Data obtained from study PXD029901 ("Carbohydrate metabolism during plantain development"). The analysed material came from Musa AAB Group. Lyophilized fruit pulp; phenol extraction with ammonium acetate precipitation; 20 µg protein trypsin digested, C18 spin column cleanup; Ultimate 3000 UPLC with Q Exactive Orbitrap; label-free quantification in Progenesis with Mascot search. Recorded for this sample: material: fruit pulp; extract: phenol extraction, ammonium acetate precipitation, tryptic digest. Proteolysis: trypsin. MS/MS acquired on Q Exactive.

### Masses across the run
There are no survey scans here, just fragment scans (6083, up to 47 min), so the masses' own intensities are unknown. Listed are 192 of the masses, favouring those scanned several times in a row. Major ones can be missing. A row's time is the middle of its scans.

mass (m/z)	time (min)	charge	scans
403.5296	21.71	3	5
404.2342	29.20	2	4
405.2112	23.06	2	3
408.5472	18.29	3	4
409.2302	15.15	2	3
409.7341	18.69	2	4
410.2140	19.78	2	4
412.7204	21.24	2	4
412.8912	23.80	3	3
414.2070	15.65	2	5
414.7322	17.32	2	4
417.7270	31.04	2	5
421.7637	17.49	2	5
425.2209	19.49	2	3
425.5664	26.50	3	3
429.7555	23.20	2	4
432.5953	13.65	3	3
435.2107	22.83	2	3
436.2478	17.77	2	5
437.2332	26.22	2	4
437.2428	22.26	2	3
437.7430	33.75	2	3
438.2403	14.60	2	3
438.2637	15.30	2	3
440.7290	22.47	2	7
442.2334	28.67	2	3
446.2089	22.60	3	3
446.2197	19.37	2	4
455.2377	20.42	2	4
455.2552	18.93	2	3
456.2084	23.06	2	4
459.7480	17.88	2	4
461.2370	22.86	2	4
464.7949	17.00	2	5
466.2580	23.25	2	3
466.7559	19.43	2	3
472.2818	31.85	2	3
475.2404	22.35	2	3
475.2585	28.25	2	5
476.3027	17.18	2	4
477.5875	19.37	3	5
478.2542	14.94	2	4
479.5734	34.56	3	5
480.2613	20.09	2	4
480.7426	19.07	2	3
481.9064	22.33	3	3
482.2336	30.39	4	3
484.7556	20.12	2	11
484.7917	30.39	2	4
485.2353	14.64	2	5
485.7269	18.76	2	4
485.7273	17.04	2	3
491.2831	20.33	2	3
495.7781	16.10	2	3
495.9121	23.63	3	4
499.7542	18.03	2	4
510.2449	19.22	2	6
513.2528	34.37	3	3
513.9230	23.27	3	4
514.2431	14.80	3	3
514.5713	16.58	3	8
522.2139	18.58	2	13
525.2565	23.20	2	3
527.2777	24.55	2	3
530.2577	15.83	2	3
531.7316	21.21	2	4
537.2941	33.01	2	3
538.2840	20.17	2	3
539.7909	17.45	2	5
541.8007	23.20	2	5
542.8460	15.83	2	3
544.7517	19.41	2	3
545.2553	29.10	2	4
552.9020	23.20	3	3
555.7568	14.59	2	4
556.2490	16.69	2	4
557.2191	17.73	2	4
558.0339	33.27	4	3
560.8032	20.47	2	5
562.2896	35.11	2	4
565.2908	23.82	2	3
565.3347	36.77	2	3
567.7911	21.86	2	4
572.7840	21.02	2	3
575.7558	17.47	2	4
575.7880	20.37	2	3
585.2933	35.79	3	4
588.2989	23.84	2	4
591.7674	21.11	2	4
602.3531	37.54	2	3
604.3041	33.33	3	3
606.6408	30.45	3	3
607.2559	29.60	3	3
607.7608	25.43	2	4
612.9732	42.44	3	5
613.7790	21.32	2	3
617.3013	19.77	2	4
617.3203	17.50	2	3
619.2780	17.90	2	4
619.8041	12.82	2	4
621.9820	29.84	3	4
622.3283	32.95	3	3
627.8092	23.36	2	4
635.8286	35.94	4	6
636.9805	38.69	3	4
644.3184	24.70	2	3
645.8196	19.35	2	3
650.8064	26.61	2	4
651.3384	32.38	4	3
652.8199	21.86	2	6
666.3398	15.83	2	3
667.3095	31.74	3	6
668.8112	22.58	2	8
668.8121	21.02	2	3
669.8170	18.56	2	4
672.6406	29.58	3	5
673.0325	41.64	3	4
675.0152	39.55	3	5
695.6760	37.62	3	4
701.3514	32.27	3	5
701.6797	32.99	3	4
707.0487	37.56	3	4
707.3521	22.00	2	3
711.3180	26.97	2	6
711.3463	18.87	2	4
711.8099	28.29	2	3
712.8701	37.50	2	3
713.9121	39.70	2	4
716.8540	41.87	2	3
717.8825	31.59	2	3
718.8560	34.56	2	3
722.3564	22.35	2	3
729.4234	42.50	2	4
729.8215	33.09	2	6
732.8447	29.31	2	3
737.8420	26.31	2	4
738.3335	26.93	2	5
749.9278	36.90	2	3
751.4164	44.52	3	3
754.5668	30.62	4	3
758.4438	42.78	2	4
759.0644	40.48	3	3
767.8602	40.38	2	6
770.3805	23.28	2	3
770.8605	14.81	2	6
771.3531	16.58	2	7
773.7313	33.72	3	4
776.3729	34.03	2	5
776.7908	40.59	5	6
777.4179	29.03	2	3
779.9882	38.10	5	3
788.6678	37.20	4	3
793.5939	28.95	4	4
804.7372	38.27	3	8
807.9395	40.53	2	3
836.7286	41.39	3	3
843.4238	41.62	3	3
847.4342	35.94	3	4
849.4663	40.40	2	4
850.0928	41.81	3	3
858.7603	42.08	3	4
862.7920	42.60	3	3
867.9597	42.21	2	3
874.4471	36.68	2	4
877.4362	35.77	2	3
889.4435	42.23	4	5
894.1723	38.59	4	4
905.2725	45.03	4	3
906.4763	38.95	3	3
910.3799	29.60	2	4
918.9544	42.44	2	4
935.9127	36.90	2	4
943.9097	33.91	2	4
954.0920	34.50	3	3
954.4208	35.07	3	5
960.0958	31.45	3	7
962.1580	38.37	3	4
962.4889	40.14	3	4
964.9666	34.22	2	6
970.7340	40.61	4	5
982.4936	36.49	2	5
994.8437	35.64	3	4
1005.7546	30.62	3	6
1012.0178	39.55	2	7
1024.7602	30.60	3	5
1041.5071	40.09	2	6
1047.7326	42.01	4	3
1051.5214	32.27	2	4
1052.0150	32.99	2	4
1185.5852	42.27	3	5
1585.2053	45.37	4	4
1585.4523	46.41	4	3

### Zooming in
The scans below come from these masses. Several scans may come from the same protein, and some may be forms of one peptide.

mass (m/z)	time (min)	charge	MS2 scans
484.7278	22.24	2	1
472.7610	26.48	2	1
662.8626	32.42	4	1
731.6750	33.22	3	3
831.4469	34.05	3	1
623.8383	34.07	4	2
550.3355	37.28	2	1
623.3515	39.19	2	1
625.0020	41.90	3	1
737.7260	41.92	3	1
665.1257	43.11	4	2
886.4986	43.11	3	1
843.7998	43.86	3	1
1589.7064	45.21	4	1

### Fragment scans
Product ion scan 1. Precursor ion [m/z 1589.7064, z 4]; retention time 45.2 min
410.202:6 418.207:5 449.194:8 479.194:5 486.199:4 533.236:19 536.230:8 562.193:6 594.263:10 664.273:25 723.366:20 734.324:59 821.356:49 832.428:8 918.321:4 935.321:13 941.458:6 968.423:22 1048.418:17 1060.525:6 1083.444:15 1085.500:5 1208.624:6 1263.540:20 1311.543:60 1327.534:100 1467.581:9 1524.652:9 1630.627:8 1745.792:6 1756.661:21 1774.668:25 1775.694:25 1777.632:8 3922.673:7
Interpretation: unidentified

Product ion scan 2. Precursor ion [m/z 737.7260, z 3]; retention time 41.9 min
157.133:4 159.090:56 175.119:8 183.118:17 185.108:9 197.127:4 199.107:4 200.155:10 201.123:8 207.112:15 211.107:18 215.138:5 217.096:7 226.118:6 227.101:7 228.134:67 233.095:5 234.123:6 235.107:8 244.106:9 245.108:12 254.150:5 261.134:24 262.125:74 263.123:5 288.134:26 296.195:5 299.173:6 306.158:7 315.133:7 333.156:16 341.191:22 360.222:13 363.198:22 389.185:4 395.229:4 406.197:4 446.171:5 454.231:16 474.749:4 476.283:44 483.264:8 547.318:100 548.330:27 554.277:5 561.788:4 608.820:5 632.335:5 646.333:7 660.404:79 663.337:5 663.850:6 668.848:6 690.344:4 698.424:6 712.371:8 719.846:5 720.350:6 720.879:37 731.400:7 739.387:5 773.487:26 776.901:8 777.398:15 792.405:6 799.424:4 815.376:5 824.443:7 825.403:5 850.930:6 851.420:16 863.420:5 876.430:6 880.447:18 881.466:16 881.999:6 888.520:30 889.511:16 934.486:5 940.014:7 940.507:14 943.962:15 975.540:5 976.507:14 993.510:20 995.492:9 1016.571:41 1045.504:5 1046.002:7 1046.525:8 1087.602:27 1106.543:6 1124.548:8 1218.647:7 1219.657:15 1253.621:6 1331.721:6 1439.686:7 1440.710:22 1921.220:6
Interpretation: FNAPLAHEIMAGADLLALTSR - near certain, 99%
From: NDP-glucose--starch glucosyltransferase (GBSS I, X2FN95, Musa AAB)
Matched peaks: y1 = 175.119; y3 = 363.198; y4 = 476.283; y5 = 547.318; y6 = 660.404; y7 = 773.487; y8 = 888.520; y10 = 1016.571; y11 = 1087.602; y12 = 1218.647; y13 = 1331.721; y15(2+) = 799.424; y18(2+) = 940.014; y19(2+) = 975.540; b3 = 333.156; b8 = 880.447; b9 = 993.510; b10 = 1124.548; b14(2+) = 719.846; b2-18 = 244.106; b8-17 = 863.420; b9-17 = 976.507; b10-18 = 1106.543; b10-17(2+) = 554.277; a2 = 234.123; b14(2+) iso1 = 720.350

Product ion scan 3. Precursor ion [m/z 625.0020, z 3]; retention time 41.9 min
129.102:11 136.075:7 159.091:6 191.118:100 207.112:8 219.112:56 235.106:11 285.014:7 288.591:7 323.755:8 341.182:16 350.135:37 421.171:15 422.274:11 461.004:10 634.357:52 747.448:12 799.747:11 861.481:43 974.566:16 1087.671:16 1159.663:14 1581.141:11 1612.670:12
Interpretation: FAFSDFALLNLPDKFK - very likely, 90%
From: NDP-glucose--starch glucosyltransferase (GBSS I, X2FN95, Musa AAB)
Matched peaks: y3 = 422.274; y5 = 634.357; y6 = 747.448; y7 = 861.481; y8 = 974.566; y9 = 1087.671; b2 = 219.112; y1-18 = 129.102; a2 = 191.118; int FS-28 = 207.112; int FS = 235.106; int PDK = 341.182; int FSD = 350.135; int AFSD = 421.171

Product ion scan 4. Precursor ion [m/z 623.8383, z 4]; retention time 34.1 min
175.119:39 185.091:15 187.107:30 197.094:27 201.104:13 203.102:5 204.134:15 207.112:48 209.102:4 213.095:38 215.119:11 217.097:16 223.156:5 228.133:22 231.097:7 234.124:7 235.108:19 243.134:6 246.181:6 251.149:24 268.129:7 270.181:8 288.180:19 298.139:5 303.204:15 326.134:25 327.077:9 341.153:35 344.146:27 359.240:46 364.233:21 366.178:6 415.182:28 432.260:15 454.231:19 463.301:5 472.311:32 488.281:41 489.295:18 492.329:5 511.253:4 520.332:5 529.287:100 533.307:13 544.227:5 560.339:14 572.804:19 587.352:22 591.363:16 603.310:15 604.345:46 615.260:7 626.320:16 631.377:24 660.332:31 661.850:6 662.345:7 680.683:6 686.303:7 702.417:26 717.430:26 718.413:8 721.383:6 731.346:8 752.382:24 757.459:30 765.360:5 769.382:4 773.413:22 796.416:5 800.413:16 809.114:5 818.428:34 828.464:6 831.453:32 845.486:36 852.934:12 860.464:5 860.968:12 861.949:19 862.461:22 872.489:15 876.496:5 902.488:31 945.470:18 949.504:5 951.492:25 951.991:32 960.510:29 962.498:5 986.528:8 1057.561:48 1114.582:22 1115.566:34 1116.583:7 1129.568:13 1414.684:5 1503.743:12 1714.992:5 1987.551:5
Interpretation: AGVLLHPTSLPGPHGIGDLGDEAIR - near certain, 99%
From: 4-alpha-glucanotransferase (GSMUA_78630.1, A0A804I688, Musa acuminata)
Matched peaks: y1 = 175.119; y3 = 359.240; y4 = 488.281; y5 = 603.310; y6 = 660.332; y7 = 773.413; y9 = 945.470; y11 = 1115.566; y15 = 1503.743; y15(2+) = 752.382; y19(2+) = 951.492; b3 = 228.133; b6 = 591.363; b9 = 876.496; b18(2+) = 860.464; y16-17(2+) = 800.413; precursor(3+) = 831.453; int GVL = 270.181; int LLH = 364.233; int LGDE = 415.182; int VLLH = 463.301; y19(2+) iso1 = 951.991
Apparently also in the isolation window: VSPDQIATWVK/2 at m/z 622.34, with b2 = 187.107; y2 = 246.181; y3 = 432.260; y4 = 533.307; y5 = 604.345; y6 = 717.430; y7 = 845.486; y8 = 960.510

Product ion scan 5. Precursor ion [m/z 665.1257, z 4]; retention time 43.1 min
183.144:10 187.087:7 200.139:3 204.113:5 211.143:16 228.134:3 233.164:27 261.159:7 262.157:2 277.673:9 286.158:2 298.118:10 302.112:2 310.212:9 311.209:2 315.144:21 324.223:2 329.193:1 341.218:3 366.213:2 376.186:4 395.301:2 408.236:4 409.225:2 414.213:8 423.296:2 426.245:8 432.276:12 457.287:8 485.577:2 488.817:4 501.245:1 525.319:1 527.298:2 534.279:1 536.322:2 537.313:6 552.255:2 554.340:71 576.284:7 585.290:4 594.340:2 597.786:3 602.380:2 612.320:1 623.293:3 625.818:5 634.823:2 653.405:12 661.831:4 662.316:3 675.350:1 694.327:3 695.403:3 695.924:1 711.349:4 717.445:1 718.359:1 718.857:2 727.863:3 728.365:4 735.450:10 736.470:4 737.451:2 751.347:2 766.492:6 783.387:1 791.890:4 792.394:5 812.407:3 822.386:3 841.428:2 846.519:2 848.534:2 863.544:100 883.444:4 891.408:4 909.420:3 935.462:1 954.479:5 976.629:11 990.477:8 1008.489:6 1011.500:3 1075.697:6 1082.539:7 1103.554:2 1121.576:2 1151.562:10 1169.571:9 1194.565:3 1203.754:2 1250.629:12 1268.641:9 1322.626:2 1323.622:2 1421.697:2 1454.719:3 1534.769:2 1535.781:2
Interpretation: FLDWLHAAGASVWQVLPLVPPGRK - near certain, 99%
From: 4-alpha-glucanotransferase (GSMUA_78630.1, A0A804I688, Musa acuminata)
Matched peaks: y4 = 457.287; y5 = 554.340; y5(2+) = 277.673; y6 = 653.405; y7 = 766.492; y8 = 863.544; y8(2+) = 432.276; y9 = 976.629; y9(2+) = 488.817; y10 = 1075.697; y11 = 1203.754; y11(2+) = 602.380; b2 = 261.159; b3 = 376.186; b5 = 675.350; b6 = 812.407; b7 = 883.444; b8 = 954.479; b9 = 1011.500; b10 = 1082.539; b11 = 1169.571; b11(2+) = 585.290; b12 = 1268.641; b12(2+) = 634.823; b13 = 1454.719; b13(2+) = 727.863; b14(2+) = 791.890; b15(2+) = 841.428; y5-17 = 537.313; y8-17 = 846.519; b11-18 = 1151.562; b11-18(2+) = 576.284; b12-18 = 1250.629; b12-18(2+) = 625.818; b13-18(2+) = 718.857; a2 = 233.164; int QV-28 = 200.139; int LP = 211.143; int QV = 228.134; int DW = 302.112; int VLP = 310.212; int WQ = 315.144; int QVL = 341.218; int PPGR = 408.236; int VWQ = 414.213; int VLPL = 423.296; int SVWQ = 501.245; int WQVL = 527.298; int DWLH = 552.255; b13(2+) iso1 = 728.365; b14(2+) iso1 = 792.394

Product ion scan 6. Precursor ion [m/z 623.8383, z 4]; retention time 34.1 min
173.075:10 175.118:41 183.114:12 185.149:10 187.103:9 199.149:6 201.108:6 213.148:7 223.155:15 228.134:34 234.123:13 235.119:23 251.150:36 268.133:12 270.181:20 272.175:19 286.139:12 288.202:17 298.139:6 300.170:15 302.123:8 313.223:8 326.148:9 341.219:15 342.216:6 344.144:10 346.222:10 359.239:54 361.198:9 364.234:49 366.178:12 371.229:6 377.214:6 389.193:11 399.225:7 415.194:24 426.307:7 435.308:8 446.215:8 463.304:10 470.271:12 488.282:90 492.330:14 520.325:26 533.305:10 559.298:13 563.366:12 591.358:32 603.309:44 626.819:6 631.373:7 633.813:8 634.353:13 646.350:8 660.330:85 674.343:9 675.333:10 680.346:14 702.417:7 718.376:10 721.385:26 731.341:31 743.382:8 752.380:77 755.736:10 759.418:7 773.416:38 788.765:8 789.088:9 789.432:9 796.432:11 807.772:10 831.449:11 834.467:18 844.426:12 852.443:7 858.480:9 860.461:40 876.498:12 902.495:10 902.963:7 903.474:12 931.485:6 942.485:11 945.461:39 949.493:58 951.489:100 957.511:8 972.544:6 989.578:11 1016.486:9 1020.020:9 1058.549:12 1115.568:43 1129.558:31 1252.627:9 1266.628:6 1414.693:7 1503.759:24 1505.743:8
The same precursor as scan 4 and at about the same time. The peaks in common include that scan's y5, y6, y7, y9, y11, y15, y15(2+) and y19(2+).
Interpretation: AGVLLHPTSLPGPHGIGDLGDEAIR - near certain, 99%
From: 4-alpha-glucanotransferase (GSMUA_78630.1, A0A804I688, Musa acuminata)
Matched peaks: y1 = 175.118; y2 = 288.202; y3 = 359.239; y4 = 488.282; y5 = 603.309; y6 = 660.330; y7 = 773.416; y9 = 945.461; y10 = 1058.549; y11 = 1115.568; y12 = 1252.627; y12(2+) = 626.819; y15 = 1503.759; y15(2+) = 752.380; y17(2+) = 852.443; y18(2+) = 902.963; y19(2+) = 951.489; y20(2+) = 1020.020; y20(3+) = 680.346; y22(3+) = 755.736; y23(3+) = 788.765; y24(3+) = 807.772; b3 = 228.134; b4 = 341.219; b6 = 591.358; b9 = 876.498; b10 = 989.578; b18(2+) = 860.461; y3-17 = 342.216; y4-18 = 470.271; y15-18(2+) = 743.382; y19-18(2+) = 942.485; b9-18 = 858.480; a4 = 313.223; a6 = 563.366; precursor(3+) = 831.449; int LH-28 = 223.155; int HP = 235.119; int LH = 251.150; int GVL = 270.181; int PTS = 286.139; int LLH = 364.234; int PGPH = 389.193; int PTSL = 399.225; int PGPHG = 446.215; int VLLH = 463.304; int PGPHGI = 559.298

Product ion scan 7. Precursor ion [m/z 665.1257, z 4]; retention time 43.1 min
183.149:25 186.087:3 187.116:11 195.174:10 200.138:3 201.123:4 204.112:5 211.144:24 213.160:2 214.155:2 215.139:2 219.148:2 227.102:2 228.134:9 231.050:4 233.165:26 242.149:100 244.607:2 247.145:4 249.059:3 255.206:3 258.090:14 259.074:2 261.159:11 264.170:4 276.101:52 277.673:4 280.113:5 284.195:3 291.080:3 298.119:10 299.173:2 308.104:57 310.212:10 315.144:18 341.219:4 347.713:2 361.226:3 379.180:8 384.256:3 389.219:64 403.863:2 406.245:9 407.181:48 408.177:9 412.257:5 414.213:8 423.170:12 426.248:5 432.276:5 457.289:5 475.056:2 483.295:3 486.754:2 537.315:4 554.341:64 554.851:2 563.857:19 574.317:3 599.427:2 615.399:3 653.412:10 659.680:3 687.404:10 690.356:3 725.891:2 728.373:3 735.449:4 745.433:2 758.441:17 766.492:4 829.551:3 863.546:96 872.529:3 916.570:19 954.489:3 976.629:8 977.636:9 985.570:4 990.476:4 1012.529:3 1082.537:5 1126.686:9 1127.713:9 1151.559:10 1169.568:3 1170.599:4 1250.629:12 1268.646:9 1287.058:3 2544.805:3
Same precursor as scan 5 and at about the same time. Shared peaks include that scan's y4, y5, y5(2+), y6, y7, y8, y8(2+) and y9.
Interpretation: FLDWLHAAGASVWQVLPLVPPGRK - very likely, 90%
From: 4-alpha-glucanotransferase (GSMUA_78630.1, A0A804I688, Musa acuminata)
Matched peaks: y4 = 457.289; y5 = 554.341; y5(2+) = 277.673; y6 = 653.412; y7 = 766.492; y8 = 863.546; y8(2+) = 432.276; y9 = 976.629; b2 = 261.159; b8 = 954.489; b10 = 1082.537; b11 = 1169.568; b12 = 1268.646; y5-17 = 537.315; b11-18 = 1151.559; b12-18 = 1250.629; a2 = 233.165; int VLP = 310.212; int QVL = 341.219; int VWQ = 414.213; y9 iso1 = 977.636

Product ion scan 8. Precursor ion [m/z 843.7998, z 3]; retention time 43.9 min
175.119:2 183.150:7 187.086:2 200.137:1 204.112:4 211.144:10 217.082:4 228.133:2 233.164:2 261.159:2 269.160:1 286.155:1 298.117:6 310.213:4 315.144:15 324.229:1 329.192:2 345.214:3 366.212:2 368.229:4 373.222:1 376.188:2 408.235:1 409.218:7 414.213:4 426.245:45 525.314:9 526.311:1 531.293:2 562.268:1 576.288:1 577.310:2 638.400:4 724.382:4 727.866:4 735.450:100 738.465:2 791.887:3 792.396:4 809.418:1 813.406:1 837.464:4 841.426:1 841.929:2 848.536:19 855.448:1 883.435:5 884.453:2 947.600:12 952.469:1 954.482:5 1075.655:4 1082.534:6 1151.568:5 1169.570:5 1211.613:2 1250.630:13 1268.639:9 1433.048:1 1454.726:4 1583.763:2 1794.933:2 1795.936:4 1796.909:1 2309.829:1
Relative to scan 5, the neutral mass is about 128.10 Da lighter. Shared peaks include scan 5's b8, b10, b11, b12, b13, b13(2+), b14(2+) and b15(2+). Moved by the same mass: that scan's y4 to 329.192 (y3 here), y5 to 426.245 (y4 here), y6 to 525.314 (y5 here), y7 to 638.400 (y6 here), y8 to 735.450 (y7 here).
Interpretation: FLDWLHAAGASVWQVLPLVPPGR - near certain, 99%
From: 4-alpha-glucanotransferase (GSMUA_78630.1, A0A804I688, Musa acuminata)
Matched peaks: y1 = 175.119; y3 = 329.192; y4 = 426.245; y5 = 525.314; y6 = 638.400; y7 = 735.450; y7(2+) = 368.229; y8 = 848.536; y9 = 947.600; y10 = 1075.655; b2 = 261.159; b3 = 376.188; b4 = 562.268; b7 = 883.435; b8 = 954.482; b10 = 1082.534; b11 = 1169.570; b12 = 1268.639; b13 = 1454.726; b13(2+) = 727.866; b14(2+) = 791.887; b15(2+) = 841.426; b16 = 1794.933; y4-18 = 408.235; y4-17 = 409.218; b11-18 = 1151.568; b11-18(2+) = 576.288; b12-18 = 1250.630; a2 = 233.164; a7 = 855.448; int LP-28 = 183.150; int QV-28 = 200.137; int LP = 211.144; int QV = 228.133; int VW = 286.155; int VLP = 310.213; int WQ = 315.144; int LPL = 324.229; int VWQ = 414.213; b14(2+) iso1 = 792.396; b15(2+) iso1 = 841.929

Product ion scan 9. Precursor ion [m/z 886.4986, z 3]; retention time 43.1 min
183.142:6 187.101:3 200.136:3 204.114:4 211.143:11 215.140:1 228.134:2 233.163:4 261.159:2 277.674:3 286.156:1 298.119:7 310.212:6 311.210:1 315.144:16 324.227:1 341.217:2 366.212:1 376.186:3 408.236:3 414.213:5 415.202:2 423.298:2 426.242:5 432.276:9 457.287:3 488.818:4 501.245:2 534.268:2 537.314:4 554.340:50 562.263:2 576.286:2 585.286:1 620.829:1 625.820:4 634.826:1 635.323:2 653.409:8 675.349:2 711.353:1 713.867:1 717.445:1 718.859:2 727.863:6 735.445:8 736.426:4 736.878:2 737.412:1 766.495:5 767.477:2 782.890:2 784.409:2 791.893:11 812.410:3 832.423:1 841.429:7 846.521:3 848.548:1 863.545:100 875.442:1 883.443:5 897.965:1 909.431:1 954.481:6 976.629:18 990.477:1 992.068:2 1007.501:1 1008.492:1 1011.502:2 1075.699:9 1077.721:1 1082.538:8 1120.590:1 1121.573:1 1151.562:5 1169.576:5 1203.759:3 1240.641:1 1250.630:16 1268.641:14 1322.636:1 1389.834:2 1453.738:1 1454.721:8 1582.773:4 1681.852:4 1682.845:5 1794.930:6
Same neutral mass as scan 5, at another charge and at about the same time. Recurring here: scan 5's y6, y7, y8, y8(2+), y9, y9(2+), y10 and y11.
Interpretation: FLDWLHAAGASVWQVLPLVPPGRK - near certain, 99%
From: 4-alpha-glucanotransferase (GSMUA_78630.1, A0A804I688, Musa acuminata)
Matched peaks: y4 = 457.287; y5 = 554.340; y5(2+) = 277.674; y6 = 653.409; y7 = 766.495; y8 = 863.545; y8(2+) = 432.276; y9 = 976.629; y9(2+) = 488.818; y10 = 1075.699; y11 = 1203.759; y12 = 1389.834; y19(2+) = 992.068; b2 = 261.159; b3 = 376.186; b4 = 562.263; b5 = 675.349; b6 = 812.410; b7 = 883.443; b8 = 954.481; b9 = 1011.502; b10 = 1082.538; b11 = 1169.576; b11(2+) = 585.286; b12 = 1268.641; b12(2+) = 634.826; b13 = 1454.721; b13(2+) = 727.863; b14 = 1582.773; b14(2+) = 791.893; b15 = 1681.852; b15(2+) = 841.429; b16 = 1794.930; b16(2+) = 897.965; y5-17 = 537.314; y8-17 = 846.521; b11-18 = 1151.562; b11-18(2+) = 576.286; b12-18 = 1250.630; b12-18(2+) = 625.820; b13-18(2+) = 718.859; b14-18(2+) = 782.890; b15-18(2+) = 832.423; a2 = 233.163; a4 = 534.268; a6 = 784.409; a12 = 1240.641; int LP = 211.143; int QV = 228.134; int VW = 286.156; int VLP = 310.212; int WQ = 315.144; int LPL = 324.227; int QVL = 341.217; int PPGR = 408.236; int VWQ = 414.213; int VLPL = 423.298; int SVWQ = 501.245; b12(2+) iso1 = 635.323; b15 iso1 = 1682.845

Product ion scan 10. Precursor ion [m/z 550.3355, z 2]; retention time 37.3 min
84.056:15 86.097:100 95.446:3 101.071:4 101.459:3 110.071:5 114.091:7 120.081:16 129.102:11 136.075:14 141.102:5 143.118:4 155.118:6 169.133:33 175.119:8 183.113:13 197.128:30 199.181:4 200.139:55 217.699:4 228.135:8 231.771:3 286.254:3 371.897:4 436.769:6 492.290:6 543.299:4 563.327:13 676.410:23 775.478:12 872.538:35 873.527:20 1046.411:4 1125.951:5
Interpretation: NIPVIAFIGR - near certain, 98%
From: NDP-glucose--starch glucosyltransferase (GBSS I, X2FN95, Musa AAB)
Matched peaks: y1 = 175.119; y4 = 492.290; y5 = 563.327; y6 = 676.410; y7 = 775.478; y8 = 872.538; y8(2+) = 436.769; b2 = 228.135; a2 = 200.139; int PV-28 = 169.133; int PV = 197.128; imm. L/I = 86.097; imm. F = 120.081

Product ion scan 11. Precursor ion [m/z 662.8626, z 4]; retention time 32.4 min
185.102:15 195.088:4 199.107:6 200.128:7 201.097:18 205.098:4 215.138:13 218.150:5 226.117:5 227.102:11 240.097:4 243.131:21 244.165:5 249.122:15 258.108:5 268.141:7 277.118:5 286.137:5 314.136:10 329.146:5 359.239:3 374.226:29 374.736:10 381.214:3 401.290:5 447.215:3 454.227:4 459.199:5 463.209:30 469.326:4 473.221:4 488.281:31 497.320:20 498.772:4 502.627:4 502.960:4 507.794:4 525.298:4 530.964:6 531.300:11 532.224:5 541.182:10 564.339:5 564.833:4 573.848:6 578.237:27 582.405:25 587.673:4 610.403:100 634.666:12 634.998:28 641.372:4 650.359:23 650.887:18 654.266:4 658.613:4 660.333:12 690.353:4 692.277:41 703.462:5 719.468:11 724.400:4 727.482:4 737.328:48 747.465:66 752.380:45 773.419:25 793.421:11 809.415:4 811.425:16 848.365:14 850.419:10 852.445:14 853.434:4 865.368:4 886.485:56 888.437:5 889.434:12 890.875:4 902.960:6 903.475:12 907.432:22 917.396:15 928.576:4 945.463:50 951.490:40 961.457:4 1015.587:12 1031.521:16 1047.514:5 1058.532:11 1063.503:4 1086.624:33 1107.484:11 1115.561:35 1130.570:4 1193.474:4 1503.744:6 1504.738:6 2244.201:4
Against scan 4, this peptide measures about 156.10 Da heavier. Recurring here: that scan's y4, y6, y7, y9, y11, y15, y15(2+) and y19(2+). Moved by the same mass: that scan's b6 to 747.465 (b7 here).
Interpretation: RAGVLLHPTSLPGPHGIGDLGDEAIR - near certain, 99%
From: 4-alpha-glucanotransferase (GSMUA_78630.1, A0A804I688, Musa acuminata)
Matched peaks: y3 = 359.239; y4 = 488.281; y6 = 660.333; y7 = 773.419; y8 = 888.437; y9 = 945.463; y10 = 1058.532; y11 = 1115.561; y15 = 1503.744; y15(2+) = 752.380; y17(2+) = 852.445; y18(2+) = 902.960; y19(2+) = 951.490; y19(3+) = 634.666; b5 = 497.320; b6 = 610.403; b7 = 747.465; b16(3+) = 530.964; b18(3+) = 587.673; b3-17 = 268.141; b10-17 = 1015.587; b10-18(2+) = 507.794; b11-18(2+) = 564.339; b11-17(2+) = 564.833; b13-18(2+) = 641.372; a5 = 469.326; a6 = 582.405; a7 = 719.468; precursor-17(4+) = 658.613; int PTS = 286.137; b16(3+) iso1 = 531.300; y15 iso1 = 1504.738

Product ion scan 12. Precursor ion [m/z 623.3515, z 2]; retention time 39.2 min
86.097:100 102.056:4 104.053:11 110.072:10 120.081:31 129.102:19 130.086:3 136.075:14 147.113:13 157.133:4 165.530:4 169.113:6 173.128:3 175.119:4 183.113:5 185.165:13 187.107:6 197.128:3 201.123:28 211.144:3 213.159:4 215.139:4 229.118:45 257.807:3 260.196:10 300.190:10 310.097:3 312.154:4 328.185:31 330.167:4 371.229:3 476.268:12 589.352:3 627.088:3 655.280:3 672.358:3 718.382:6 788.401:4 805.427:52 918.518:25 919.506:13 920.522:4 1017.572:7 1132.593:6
Interpretation: LDVLSELSEIK - near certain, 99%
From: Adenylosuccinate synthetase, chloroplastic (PURA, A0A8D7B575, Musa acuminata)
Matched peaks: y1 = 147.113; y2 = 260.196; y4 = 476.268; y5 = 589.352; y7 = 805.427; y8 = 918.518; y9 = 1017.572; y10 = 1132.593; b2 = 229.118; b3 = 328.185; y1-18 = 129.102; y1-17 = 130.086; y3-18 = 371.229; y7-17 = 788.401; a2 = 201.123; a3 = 300.190; int VL-28 = 185.165; int VL = 213.159; int LSE-18 = 312.154; int LSE = 330.167; imm. L/I = 86.097; imm. E = 102.056

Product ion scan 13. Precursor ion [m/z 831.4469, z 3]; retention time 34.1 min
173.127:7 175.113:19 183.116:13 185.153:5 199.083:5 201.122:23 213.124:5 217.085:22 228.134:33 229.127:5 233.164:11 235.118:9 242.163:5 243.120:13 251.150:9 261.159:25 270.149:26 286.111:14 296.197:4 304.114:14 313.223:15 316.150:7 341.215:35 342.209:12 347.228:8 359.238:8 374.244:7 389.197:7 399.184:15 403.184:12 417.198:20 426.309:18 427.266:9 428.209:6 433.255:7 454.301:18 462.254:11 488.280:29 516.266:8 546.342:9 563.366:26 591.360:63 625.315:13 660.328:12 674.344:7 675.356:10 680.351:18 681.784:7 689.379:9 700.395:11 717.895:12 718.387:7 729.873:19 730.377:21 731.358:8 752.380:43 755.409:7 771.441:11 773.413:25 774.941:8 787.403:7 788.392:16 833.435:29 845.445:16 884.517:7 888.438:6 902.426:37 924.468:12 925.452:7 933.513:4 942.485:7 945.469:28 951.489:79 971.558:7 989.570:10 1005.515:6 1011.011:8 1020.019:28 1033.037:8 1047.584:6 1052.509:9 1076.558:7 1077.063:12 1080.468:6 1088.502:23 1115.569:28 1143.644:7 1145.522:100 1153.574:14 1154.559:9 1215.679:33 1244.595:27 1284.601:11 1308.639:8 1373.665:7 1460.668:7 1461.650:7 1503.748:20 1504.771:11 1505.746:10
The same neutral mass as scan 4, in a different charge state and at about the same time. The peaks in common include that scan's y4, y6, y7, y9, y11, y15, y15(2+) and y19(2+).
Interpretation: AGVLLHPTSLPGPHGIGDLGDEAIR - near certain, 99%
From: 4-alpha-glucanotransferase (GSMUA_78630.1, A0A804I688, Musa acuminata)
Matched peaks: y3 = 359.238; y4 = 488.280; y6 = 660.328; y7 = 773.413; y8 = 888.438; y9 = 945.469; y11 = 1115.569; y15 = 1503.748; y15(2+) = 752.380; y19(2+) = 951.489; y20(2+) = 1020.019; y21(2+) = 1076.558; b3 = 228.134; b4 = 341.215; b5 = 454.301; b6 = 591.360; b10 = 989.570; b12 = 1143.644; b14(2+) = 689.379; b15(2+) = 717.895; y3-17 = 342.209; y7-18 = 755.409; y19-18(2+) = 942.485; y20-18(2+) = 1011.011; b8-18 = 771.441; b10-18 = 971.558; a4 = 313.223; a5 = 426.309; a6 = 563.366; y21(2+) iso1 = 1077.063

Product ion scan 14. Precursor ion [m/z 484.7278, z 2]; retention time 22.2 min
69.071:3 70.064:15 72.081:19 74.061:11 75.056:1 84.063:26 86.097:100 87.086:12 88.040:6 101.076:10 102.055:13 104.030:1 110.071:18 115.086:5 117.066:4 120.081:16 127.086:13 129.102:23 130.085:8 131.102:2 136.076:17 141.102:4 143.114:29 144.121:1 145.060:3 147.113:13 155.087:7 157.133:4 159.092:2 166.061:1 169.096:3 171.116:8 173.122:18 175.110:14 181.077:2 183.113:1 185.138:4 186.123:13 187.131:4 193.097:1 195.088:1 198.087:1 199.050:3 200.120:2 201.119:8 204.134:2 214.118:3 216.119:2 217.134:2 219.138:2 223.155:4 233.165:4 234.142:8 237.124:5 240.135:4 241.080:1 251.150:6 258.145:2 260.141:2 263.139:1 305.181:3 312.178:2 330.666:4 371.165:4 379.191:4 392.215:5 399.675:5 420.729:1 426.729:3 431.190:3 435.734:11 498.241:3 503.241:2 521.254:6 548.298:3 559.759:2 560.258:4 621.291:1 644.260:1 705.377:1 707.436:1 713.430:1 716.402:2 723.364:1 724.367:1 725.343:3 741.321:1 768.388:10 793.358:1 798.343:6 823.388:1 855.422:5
Interpretation: GIGPC[Carbamidomethyl]YSSK - near certain, 99%
From: Adenylosuccinate synthetase, chloroplastic (PURA, A0A8D7B575, Musa acuminata)
Matched peaks: y1 = 147.113; y2 = 234.142; y6 = 741.321; y6(2+) = 371.165; y7 = 798.343; y7(2+) = 399.675; y1-18 = 129.102; y1-17 = 130.085; imm. P = 70.064; imm. L/I = 86.097; imm. Y = 136.076

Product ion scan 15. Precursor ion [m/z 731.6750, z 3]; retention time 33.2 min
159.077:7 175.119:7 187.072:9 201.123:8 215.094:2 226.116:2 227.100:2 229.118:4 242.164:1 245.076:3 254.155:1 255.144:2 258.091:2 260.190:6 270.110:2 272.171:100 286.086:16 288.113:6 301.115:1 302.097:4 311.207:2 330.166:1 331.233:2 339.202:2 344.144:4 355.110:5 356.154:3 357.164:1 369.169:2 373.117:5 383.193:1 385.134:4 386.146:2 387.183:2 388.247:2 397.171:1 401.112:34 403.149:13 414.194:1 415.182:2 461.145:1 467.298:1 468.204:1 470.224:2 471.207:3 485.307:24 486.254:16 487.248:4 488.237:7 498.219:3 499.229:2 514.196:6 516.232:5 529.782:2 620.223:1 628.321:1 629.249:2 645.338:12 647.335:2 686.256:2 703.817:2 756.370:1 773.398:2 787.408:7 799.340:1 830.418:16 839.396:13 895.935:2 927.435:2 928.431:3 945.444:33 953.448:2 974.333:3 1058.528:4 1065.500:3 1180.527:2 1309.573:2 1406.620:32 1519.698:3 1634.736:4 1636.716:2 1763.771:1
Interpretation: TGEDLPEDYDTRFPAVDPR - very likely, 90%
From: 4-alpha-glucanotransferase (GSMUA_78630.1, A0A804I688, Musa acuminata)
Matched peaks: y1 = 175.119; y2 = 272.171; y9(2+) = 529.782; y14(2+) = 839.396; y15(2+) = 895.935; y16(2+) = 953.448; b2 = 159.077; b4 = 403.149; b5 = 516.232; b14 = 1636.716; y2-17 = 255.144; b3-18 = 270.110; b4-18 = 385.134; b5-18 = 498.219; a5 = 488.237; int GED = 302.097; int PAVD = 383.193; int GEDL = 415.182; int PEDYD = 620.223

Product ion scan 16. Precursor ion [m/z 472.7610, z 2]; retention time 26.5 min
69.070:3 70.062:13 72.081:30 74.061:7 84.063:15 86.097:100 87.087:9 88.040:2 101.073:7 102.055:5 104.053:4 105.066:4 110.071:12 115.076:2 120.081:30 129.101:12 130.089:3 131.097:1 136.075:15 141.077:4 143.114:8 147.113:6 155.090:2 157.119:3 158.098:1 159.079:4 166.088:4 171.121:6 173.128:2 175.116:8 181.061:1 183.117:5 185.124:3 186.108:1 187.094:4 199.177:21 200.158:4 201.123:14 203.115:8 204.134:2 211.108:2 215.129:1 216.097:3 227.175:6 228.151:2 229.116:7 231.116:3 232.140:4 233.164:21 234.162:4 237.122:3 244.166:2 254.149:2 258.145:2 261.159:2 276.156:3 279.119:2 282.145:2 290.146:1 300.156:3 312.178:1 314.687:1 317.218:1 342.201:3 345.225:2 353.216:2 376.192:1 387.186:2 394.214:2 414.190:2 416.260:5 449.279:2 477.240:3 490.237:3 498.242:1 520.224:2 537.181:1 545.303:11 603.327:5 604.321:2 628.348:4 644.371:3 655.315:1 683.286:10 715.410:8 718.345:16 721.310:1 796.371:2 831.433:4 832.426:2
Interpretation: ILDLNNSR - near certain, 99%
From: NDP-glucose--starch glucosyltransferase (GBSS I, X2FN95, Musa AAB)
Matched peaks: y1 = 175.116; y3 = 376.192; y4 = 490.237; y5 = 603.327; y6 = 718.345; y7 = 831.433; b2 = 227.175; b3 = 342.201; a2 = 199.177; imm. L/I = 86.097; imm. D = 88.040

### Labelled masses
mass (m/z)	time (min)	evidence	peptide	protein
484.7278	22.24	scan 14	GIGPC[Carbamidomethyl]YSSK	PURA
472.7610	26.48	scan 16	ILDLNNSR	GBSS I
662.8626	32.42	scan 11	RAGVLLHPTSLPGPHGIGDLGDEAIR	4-alpha-glucanotransferase (A0A804I688)
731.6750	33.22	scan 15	TGEDLPEDYDTRFPAVDPR	4-alpha-glucanotransferase (A0A804I688)
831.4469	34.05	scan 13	AGVLLHPTSLPGPHGIGDLGDEAIR	4-alpha-glucanotransferase (A0A804I688)
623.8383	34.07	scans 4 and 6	AGVLLHPTSLPGPHGIGDLGDEAIR	4-alpha-glucanotransferase (A0A804I688)
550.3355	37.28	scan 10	NIPVIAFIGR	GBSS I
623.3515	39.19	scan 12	LDVLSELSEIK	PURA
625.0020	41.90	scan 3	FAFSDFALLNLPDKFK	GBSS I
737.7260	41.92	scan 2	FNAPLAHEIMAGADLLALTSR	GBSS I
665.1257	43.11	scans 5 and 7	FLDWLHAAGASVWQVLPLVPPGRK	4-alpha-glucanotransferase (A0A804I688)
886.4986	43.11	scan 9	FLDWLHAAGASVWQVLPLVPPGRK	4-alpha-glucanotransferase (A0A804I688)
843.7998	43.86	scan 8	FLDWLHAAGASVWQVLPLVPPGR	4-alpha-glucanotransferase (A0A804I688)
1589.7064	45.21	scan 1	unknown	-

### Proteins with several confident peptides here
- Scans 2, 3, 10 and 16: 4 peptides of NDP-glucose--starch glucosyltransferase (GBSS I, X2FN95, Musa AAB). These scans cover residues 220-227, 281-296, 408-417 and 472-492 of its 605 residues.
- Scans 4, 5, 6, 7, 8, 9, 11, 13 and 15: 5 peptides of 4-alpha-glucanotransferase (GSMUA_78630.1, A0A804I688, Musa acuminata). These scans cover residues 68-86 and 90-139 of its 587 residues.
- Scans 12 and 14: 2 peptides of Adenylosuccinate synthetase, chloroplastic (PURA, A0A8D7B575, Musa acuminata). These scans cover residues 212-220 and 411-421 of its 511 residues.